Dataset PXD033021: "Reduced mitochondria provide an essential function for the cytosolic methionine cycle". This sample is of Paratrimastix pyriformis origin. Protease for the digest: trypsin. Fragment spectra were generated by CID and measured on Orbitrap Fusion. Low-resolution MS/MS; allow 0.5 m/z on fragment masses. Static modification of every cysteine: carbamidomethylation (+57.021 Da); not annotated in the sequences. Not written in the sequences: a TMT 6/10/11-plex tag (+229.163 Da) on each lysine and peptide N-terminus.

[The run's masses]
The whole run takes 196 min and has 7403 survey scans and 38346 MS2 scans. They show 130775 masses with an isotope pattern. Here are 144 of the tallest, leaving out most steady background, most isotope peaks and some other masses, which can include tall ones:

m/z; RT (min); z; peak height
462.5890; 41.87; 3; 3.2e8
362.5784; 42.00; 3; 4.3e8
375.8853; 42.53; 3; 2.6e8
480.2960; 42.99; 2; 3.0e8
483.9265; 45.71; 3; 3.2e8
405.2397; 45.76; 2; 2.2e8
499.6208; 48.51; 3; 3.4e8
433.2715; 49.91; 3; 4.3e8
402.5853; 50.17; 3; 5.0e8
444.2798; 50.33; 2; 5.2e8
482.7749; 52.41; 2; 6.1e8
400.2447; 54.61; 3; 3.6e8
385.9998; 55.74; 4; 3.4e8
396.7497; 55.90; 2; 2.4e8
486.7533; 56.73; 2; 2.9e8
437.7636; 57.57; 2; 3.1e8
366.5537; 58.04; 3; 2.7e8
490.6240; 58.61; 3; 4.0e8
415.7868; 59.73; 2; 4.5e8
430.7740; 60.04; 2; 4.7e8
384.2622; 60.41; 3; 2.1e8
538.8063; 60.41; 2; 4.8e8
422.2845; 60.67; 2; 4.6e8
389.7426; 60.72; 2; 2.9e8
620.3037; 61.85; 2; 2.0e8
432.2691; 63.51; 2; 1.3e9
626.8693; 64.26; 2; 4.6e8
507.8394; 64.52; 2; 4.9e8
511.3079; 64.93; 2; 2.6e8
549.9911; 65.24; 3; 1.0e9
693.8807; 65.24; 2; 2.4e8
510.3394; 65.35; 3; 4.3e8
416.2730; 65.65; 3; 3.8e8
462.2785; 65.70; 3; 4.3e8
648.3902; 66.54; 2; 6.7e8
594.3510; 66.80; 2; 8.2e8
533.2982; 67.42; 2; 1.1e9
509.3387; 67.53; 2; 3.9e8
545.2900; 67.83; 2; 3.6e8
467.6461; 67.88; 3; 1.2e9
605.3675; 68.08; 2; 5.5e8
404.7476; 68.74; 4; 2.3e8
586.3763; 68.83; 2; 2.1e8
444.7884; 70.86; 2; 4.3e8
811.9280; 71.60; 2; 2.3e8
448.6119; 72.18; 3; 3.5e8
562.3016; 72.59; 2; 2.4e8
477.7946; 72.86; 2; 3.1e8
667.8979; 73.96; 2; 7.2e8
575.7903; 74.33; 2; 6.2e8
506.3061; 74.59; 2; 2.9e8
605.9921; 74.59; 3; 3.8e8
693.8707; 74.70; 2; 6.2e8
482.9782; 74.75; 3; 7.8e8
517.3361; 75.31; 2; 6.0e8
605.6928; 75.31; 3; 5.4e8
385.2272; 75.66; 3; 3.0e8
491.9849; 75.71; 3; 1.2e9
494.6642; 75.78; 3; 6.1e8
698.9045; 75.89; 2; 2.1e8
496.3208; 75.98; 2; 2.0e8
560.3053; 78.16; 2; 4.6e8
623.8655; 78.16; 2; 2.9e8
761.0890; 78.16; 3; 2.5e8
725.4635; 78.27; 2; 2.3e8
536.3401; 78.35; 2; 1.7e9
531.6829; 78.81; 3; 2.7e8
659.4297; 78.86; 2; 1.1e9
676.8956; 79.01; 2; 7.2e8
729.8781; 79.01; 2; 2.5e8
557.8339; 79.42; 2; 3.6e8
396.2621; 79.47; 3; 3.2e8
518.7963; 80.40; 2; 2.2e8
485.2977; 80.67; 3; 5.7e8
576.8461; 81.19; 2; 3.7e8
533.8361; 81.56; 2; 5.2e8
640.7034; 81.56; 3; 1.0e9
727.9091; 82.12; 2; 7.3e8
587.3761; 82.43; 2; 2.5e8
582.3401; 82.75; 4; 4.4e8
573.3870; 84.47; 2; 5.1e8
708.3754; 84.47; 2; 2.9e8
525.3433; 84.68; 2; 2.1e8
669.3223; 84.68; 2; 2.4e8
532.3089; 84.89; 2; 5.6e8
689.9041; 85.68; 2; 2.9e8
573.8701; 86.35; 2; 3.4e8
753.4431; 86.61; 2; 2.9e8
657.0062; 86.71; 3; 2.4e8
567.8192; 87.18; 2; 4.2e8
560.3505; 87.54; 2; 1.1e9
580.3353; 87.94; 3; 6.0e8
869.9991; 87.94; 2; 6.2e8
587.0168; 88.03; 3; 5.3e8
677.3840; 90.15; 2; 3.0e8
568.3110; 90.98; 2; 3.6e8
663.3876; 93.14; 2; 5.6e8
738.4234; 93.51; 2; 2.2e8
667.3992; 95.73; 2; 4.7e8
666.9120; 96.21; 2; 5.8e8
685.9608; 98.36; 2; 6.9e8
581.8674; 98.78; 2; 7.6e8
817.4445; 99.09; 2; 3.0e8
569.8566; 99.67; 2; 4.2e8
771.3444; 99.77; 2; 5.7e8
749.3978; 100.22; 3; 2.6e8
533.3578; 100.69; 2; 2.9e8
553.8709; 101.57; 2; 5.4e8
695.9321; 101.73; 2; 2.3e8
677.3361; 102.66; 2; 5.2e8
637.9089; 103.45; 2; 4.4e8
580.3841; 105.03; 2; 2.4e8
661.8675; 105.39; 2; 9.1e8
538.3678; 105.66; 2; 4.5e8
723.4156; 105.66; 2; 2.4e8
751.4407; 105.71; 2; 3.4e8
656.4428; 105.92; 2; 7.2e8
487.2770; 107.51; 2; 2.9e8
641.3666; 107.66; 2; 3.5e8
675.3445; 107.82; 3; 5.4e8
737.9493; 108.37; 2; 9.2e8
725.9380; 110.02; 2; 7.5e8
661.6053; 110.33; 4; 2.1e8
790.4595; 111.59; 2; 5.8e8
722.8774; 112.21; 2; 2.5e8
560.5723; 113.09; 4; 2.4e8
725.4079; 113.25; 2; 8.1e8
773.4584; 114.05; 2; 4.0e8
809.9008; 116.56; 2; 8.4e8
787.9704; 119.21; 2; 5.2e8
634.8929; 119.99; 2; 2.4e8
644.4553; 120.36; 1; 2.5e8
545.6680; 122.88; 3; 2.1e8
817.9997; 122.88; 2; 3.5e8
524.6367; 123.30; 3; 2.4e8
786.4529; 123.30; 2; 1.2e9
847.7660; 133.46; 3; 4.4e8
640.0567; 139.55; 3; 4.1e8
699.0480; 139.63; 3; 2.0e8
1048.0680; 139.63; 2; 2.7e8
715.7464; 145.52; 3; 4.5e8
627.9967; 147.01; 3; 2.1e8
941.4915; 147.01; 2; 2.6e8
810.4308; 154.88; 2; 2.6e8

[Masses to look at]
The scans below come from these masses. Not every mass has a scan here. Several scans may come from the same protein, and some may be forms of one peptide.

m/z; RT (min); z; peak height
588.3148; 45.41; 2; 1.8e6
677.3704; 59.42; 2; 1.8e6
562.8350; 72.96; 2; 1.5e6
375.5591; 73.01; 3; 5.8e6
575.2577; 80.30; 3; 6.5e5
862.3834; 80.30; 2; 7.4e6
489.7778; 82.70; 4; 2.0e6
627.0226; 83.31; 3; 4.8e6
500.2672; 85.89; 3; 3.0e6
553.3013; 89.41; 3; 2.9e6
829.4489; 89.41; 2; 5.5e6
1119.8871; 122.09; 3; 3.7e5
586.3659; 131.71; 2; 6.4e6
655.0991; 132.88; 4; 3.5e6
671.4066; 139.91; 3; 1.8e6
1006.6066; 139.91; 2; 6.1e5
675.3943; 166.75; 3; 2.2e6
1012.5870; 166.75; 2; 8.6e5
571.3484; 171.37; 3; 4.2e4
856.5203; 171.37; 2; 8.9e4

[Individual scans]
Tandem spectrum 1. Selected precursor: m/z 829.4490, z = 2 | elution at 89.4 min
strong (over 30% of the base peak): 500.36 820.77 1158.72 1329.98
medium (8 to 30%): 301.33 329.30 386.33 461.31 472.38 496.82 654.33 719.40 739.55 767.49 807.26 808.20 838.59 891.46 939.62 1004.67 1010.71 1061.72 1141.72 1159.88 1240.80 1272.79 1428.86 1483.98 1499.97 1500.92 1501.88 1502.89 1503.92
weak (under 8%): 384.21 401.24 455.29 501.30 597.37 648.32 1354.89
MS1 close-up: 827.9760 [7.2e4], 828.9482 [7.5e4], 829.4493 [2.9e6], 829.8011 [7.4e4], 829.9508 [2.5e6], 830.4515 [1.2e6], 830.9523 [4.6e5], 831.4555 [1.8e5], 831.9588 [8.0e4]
Interpretation: VGNPGLATAMVNER (secure)
Fragment annotation: 301.33 -> a1; 329.30 -> b1; 386.33 -> b2; 401.24 -> y3-NH3; 472.38 -> a3; 500.36 -> b3; 501.30 -> b3 13C; 597.37 -> b4; 648.32 -> y5; 654.33 -> b5; 719.40 -> y6; 739.55 -> a6; 767.49 -> b6; 820.77 -> precursor-H2O²⁺; 838.59 -> b7; 891.46 -> y8; 939.62 -> b8; 1004.67 -> y9; 1010.71 -> b9; 1061.72 -> y10; 1141.72 -> b10; 1158.72 -> y11; 1159.88 -> y11 13C; 1240.80 -> b11; 1272.79 -> y12; 1329.98 -> y13; 1354.89 -> b12; 1483.98 -> b13

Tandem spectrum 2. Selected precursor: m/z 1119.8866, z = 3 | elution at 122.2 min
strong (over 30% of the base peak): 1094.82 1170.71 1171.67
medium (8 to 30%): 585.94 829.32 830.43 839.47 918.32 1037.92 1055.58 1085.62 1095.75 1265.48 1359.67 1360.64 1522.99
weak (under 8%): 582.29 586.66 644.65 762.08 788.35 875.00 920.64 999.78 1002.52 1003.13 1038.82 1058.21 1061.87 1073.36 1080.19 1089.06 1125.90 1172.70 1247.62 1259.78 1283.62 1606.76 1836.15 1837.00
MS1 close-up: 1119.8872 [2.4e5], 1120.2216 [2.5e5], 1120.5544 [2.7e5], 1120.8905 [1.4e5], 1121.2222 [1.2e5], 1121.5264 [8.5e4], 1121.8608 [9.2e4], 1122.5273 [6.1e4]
Interpretation: GGSNVGGAPGAGFAGGYAASPAALPPPQDWSSTR (uncertain)
Fragment annotation: 585.94 -> y10²⁺; 644.65 -> b5; 762.08 -> y14²⁺; 829.32 -> b8; 830.43 -> b8 13C; 839.47 -> b18²⁺; 875.00 -> b19²⁺; 918.32 -> b20²⁺; 1002.52 -> b22²⁺; 1037.92 -> b23²⁺ or b11-NH3; 1055.58 -> y9-H2O; 1085.62 -> b24-H2O²⁺; 1094.82 -> b24²⁺; 1170.71 -> y10; 1171.67 -> y10 13C; 1265.48 -> y26²⁺; 1283.62 -> y11; 1522.99 -> y14; 1606.76 -> b17; 1836.15 -> b20; 1837.00 -> b20 13C

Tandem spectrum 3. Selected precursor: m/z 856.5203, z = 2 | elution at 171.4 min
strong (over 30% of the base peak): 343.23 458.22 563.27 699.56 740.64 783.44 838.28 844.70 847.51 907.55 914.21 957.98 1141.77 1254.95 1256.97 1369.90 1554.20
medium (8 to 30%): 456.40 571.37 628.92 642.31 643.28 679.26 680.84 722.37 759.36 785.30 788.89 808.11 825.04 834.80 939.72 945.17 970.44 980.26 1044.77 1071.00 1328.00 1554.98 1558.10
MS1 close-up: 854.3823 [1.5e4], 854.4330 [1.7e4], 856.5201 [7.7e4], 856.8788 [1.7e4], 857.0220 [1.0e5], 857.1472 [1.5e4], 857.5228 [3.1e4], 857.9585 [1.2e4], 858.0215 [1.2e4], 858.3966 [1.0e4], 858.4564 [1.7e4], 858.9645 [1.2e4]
Interpretation: LDLATLTWLAPIR (probable)
Fragment annotation: 343.23 -> b1; 456.40 -> y4; 458.22 -> b2; 571.37 -> b3; 642.31 -> b4; 847.51 -> precursor-H2O²⁺; 939.72 -> b7-H2O; 1071.00 -> y9; 1141.77 -> y10; 1254.95 -> y11; 1256.97 -> b9; 1328.00 -> b10; 1369.90 -> y12

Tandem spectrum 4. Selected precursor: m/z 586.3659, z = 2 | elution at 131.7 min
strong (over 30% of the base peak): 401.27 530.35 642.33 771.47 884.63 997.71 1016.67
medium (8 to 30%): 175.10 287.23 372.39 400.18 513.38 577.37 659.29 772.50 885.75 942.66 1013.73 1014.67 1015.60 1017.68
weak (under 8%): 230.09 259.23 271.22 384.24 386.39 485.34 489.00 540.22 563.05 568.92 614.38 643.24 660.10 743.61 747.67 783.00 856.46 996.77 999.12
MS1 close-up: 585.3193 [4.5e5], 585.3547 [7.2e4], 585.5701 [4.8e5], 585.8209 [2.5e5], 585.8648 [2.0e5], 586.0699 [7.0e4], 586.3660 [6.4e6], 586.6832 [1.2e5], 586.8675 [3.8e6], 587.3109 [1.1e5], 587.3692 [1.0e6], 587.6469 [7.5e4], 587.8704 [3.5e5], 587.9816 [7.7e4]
Interpretation: GILEELLR (secure)
Fragment annotation: 175.10 -> y1; 259.23 -> a1; 271.22 -> y2-NH3; 287.23 -> b1; 372.39 -> a2; 384.24 -> y3-NH3; 400.18 -> b2; 401.27 -> y3; 485.34 -> a3; 513.38 -> b3; 530.35 -> y4; 577.37 -> precursor-H2O²⁺; 614.38 -> a4; 642.33 -> b4; 643.24 -> b4 13C; 659.29 -> y5; 660.10 -> y5 13C; 771.47 -> b5; 772.50 -> y6; 856.46 -> a6; 884.63 -> b6; 885.75 -> b6 13C; 997.71 -> b7

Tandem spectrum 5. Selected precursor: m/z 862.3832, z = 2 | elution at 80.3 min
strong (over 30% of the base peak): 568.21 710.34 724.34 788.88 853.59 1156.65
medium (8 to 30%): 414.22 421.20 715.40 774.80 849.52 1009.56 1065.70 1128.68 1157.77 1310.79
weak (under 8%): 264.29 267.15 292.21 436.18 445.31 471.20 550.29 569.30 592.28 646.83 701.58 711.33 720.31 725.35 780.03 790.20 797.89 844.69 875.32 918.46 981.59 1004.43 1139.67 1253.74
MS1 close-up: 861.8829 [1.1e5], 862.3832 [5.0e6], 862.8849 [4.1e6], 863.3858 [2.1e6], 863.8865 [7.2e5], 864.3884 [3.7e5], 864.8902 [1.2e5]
Interpretation: NTFQECFPGHEE (secure)
Fragment annotation: 414.22 -> y3; 445.31 -> b2; 471.20 -> y4; 550.29 -> y5-H2O; 568.21 -> y5; 569.30 -> y5 13C; 592.28 -> b3; 715.40 -> y6; 724.34 -> b10²⁺; 788.88 -> b11²⁺; 849.52 -> b5; 853.59 -> precursor-H2O²⁺; 875.32 -> y7; 981.59 -> a6; 1004.43 -> y8; 1009.56 -> b6; 1128.68 -> a7; 1139.67 -> b7-NH3; 1156.65 -> b7; 1157.77 -> b7 13C; 1253.74 -> b8; 1310.79 -> b9

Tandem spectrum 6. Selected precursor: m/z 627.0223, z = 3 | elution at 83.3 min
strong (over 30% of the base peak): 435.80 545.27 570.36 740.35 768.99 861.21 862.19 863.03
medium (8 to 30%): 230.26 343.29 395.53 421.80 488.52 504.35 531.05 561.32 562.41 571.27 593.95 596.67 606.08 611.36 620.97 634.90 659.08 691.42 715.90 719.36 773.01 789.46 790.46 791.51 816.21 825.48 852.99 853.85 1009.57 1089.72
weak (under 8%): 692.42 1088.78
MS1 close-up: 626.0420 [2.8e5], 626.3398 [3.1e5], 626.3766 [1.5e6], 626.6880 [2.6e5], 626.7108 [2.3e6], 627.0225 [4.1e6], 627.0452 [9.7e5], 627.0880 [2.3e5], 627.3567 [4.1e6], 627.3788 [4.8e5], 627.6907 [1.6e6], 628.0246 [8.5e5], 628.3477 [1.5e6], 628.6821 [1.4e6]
Interpretation: LVAKPGDELYCR (secure)
Fragment annotation: 343.29 -> b1; 435.80 -> b4²⁺; 570.36 -> b7²⁺; 611.36 -> y4; 634.90 -> b8²⁺; 691.42 -> b9²⁺; 719.36 -> y10²⁺; 740.35 -> y5; 768.99 -> y11²⁺; 773.01 -> b10²⁺; 852.99 -> b11²⁺; 1009.57 -> y8

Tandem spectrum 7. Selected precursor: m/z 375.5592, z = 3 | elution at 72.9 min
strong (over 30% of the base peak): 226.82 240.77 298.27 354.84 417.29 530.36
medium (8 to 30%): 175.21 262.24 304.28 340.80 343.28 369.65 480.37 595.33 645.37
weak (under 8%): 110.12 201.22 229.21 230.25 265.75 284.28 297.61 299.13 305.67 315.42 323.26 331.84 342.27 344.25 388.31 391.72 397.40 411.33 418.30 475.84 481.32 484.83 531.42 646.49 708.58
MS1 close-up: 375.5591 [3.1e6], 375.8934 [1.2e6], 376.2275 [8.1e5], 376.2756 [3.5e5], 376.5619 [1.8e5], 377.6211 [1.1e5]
Interpretation: LHDLLER (secure)
Fragment annotation: 110.12 -> H immonium; 175.21 -> y1; 240.77 -> b2²⁺; 265.75 -> y4²⁺; 298.27 -> b3²⁺; 304.28 -> y2; 343.28 -> b1; 354.84 -> b4²⁺; 369.65 -> precursor-H2O³⁺; 391.72 -> y6²⁺; 411.33 -> b5²⁺; 417.29 -> y3; 418.30 -> y3 13C; 475.84 -> b6²⁺; 480.37 -> b2; 481.32 -> b2 13C; 530.36 -> y4; 531.42 -> y4 13C; 595.33 -> b3; 645.37 -> y5; 646.49 -> y5 13C; 708.58 -> b4

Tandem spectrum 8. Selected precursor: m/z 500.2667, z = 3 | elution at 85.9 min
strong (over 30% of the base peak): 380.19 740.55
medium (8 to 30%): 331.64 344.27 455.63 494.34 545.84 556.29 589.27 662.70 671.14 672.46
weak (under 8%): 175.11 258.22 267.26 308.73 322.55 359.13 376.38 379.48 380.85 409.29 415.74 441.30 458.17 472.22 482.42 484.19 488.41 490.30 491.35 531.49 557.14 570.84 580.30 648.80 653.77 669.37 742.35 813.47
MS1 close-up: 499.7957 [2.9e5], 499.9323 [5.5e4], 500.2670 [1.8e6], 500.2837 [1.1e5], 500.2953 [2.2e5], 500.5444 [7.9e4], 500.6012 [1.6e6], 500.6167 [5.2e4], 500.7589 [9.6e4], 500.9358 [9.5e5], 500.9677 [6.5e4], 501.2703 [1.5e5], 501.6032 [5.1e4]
Interpretation: EREDALFSFR (secure)
Fragment annotation: 175.11 -> y1; 258.22 -> b2²⁺; 380.19 -> b4²⁺; 409.29 -> y3; 415.74 -> b5²⁺; 472.22 -> b6²⁺; 494.34 -> precursor-H2O³⁺; 545.84 -> b7²⁺; 556.29 -> y4; 557.14 -> y4 13C; 570.84 -> y9²⁺; 589.27 -> b8²⁺; 662.70 -> b9²⁺; 669.37 -> y5; 740.55 -> y6; 742.35 -> b4-NH3

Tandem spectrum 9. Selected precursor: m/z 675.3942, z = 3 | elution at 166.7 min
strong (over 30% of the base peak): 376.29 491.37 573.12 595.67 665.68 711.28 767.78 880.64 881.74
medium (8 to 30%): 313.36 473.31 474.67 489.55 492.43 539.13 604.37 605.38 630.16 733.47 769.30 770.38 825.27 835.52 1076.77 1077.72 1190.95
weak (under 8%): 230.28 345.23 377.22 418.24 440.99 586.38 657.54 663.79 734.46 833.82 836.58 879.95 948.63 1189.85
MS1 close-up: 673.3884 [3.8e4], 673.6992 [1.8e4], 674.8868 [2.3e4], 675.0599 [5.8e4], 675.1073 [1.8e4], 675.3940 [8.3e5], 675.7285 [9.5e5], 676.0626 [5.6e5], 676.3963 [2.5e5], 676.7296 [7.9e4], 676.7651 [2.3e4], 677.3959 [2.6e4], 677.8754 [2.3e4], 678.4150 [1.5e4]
Interpretation: TAAFLFPVICALDK (secure)
Fragment annotation: 376.29 -> y1; 377.22 -> y1 13C; 418.24 -> y5²⁺; 440.99 -> b6²⁺; 473.31 -> b3; 489.55 -> b7²⁺; 491.37 -> y2; 492.43 -> y2 13C; 539.13 -> b8²⁺; 573.12 -> y8²⁺; 595.67 -> b9²⁺; 604.37 -> y3; 605.38 -> y3 13C; 657.54 -> y4-H2O; 711.28 -> b11²⁺; 733.47 -> b5; 734.46 -> b5 13C; 767.78 -> b12²⁺; 825.27 -> b13²⁺; 835.52 -> y5; 836.58 -> y5 13C; 880.64 -> b6; 881.74 -> b6 13C; 948.63 -> y6; 1076.77 -> b8; 1077.72 -> b8 13C; 1189.85 -> b9

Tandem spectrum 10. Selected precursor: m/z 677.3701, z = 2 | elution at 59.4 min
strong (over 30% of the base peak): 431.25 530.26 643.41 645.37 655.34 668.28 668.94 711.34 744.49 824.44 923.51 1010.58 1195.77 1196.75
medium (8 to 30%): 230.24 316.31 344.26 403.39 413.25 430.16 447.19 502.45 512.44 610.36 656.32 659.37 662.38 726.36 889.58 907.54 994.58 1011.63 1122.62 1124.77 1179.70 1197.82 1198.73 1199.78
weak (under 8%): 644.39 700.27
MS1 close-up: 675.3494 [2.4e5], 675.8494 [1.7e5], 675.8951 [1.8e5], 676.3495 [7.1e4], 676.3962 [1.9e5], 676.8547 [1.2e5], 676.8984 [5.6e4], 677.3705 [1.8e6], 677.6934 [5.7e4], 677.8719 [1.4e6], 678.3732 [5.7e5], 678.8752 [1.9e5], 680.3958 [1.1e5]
Interpretation: NSVITYSQGR (secure)
Fragment annotation: 316.31 -> a1; 344.26 -> b1; 403.39 -> a2; 413.25 -> b2-H2O; 430.16 -> y4-NH3; 431.25 -> b2; 447.19 -> y4; 502.45 -> a3; 512.44 -> b3-H2O; 530.26 -> b3; 610.36 -> y5; 643.41 -> b4; 644.39 -> b4 13C; 668.28 -> precursor-H2O²⁺; 711.34 -> y6; 726.36 -> b5-H2O; 744.49 -> b5; 824.44 -> y7; 889.58 -> b6-H2O; 907.54 -> b6; 923.51 -> y8; 994.58 -> b7; 1010.58 -> y9; 1011.63 -> y9 13C; 1122.62 -> b8; 1179.70 -> b9

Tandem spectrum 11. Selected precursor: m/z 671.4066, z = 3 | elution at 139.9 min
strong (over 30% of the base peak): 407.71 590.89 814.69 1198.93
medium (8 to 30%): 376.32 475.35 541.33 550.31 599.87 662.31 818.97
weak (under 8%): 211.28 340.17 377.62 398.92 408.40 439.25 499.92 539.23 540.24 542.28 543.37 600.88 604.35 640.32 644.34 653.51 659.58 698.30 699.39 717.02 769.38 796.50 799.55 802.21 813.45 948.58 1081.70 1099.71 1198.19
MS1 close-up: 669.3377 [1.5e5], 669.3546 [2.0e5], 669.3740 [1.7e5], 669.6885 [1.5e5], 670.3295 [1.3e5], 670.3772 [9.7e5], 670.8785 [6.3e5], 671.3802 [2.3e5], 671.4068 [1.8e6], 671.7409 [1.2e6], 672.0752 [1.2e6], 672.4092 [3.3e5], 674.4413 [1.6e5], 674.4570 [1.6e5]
Interpretation: AILNLDETVPLEVK (secure)
Fragment annotation: 376.32 -> y1; 407.71 -> y5²⁺; 475.35 -> y2; 499.92 -> b7²⁺; 541.33 -> b8-H2O²⁺; 550.31 -> b8²⁺; 590.89 -> b9-H2O²⁺; 599.87 -> b9²⁺; 604.35 -> y3; 769.38 -> b12²⁺; 814.69 -> y5; 818.97 -> b13²⁺; 1081.70 -> b8-H2O; 1099.71 -> b8; 1198.93 -> b9

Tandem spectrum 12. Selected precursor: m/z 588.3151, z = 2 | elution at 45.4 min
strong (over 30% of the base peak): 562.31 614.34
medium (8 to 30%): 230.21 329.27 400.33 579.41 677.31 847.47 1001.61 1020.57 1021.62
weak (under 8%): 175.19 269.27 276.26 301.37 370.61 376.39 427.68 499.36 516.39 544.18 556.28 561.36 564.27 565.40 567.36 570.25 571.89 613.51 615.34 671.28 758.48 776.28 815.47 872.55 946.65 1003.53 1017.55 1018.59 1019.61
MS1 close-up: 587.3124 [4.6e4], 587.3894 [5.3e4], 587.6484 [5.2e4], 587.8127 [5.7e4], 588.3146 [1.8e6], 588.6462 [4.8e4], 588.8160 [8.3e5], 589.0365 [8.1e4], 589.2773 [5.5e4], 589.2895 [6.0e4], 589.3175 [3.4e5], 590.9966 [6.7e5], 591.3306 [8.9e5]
Interpretation: VAVDGSGGER (secure)
Fragment annotation: 175.19 -> y1; 301.37 -> a1; 329.27 -> b1; 400.33 -> b2; 499.36 -> b3; 562.31 -> y6; 579.41 -> precursor-H2O²⁺; 614.34 -> b4; 615.34 -> b4 13C; 671.28 -> b5; 677.31 -> y7; 758.48 -> b6; 776.28 -> y8; 815.47 -> b7; 847.47 -> y9; 872.55 -> b8; 1001.61 -> b9

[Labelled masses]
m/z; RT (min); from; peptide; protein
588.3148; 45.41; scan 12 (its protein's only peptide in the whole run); VAVDGSGGER; Uncharacterized protein (A0ABQ8UXI1) (rests on one peptide)
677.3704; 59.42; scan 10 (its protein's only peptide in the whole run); NSVITYSQGR; Phospholipid-transporting ATPase (A0ABQ8UPZ3) (rests on one peptide)
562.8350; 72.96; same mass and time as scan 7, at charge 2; LHDLLER; RNA helicase (A0ABQ8UI66)
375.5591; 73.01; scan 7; LHDLLER; RNA helicase (A0ABQ8UI66)
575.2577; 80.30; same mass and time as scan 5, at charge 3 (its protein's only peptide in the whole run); NTFQECFPGHEE; At2g23090-like zinc-binding domain-containing protein (A0ABQ8UT60) (rests on one peptide)
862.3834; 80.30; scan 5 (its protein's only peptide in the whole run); NTFQECFPGHEE; At2g23090-like zinc-binding domain-containing protein (A0ABQ8UT60) (rests on one peptide)
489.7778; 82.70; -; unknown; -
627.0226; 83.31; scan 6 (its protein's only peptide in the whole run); LVAKPGDELYCR; rRNA adenine N(6)-methyltransferase (A0ABQ8UT21) (rests on one peptide)
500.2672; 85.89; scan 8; EREDALFSFR; RNA helicase (A0ABQ8UI66)
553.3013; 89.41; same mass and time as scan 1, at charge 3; VGNPGLATAMVNER; RNA helicase (A0ABQ8UI66)
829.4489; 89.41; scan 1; VGNPGLATAMVNER; RNA helicase (A0ABQ8UI66)
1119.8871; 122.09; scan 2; GGSNVGGAPGAGFAGGYAASPAALPPPQDWSSTR (uncertain); RNA helicase (A0ABQ8UI66), if the peptide is right
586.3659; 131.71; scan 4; GILEELLR; RNA helicase (A0ABQ8UI66)
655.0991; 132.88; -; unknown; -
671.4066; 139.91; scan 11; AILNLDETVPLEVK; Eukaryotic translation initiation factor 4E type (A0ABQ8U1T4)
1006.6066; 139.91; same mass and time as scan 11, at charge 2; AILNLDETVPLEVK; Eukaryotic translation initiation factor 4E type (A0ABQ8U1T4)
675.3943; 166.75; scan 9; TAAFLFPVICALDK; RNA helicase (A0ABQ8UI66)
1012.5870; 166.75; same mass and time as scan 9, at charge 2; TAAFLFPVICALDK; RNA helicase (A0ABQ8UI66)
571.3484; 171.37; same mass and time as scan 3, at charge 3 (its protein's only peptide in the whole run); LDLATLTWLAPIR; Tyrosine-protein kinase ephrin type A/B receptor-like domain-containing protein (A0ABQ8UAH8) (rests on one peptide)
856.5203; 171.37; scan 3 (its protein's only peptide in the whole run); LDLATLTWLAPIR; Tyrosine-protein kinase ephrin type A/B receptor-like domain-containing protein (A0ABQ8UAH8) (rests on one peptide)

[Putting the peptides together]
- Scans 1, 4, 7, 8 and 9: 5 peptides of RNA helicase (PAPYR_5201, A0ABQ8UI66). These scans cover residues 218-231, 313-319, 465-474, 521-534 and 537-544 of its 690 residues. Scan 2 may belong here too.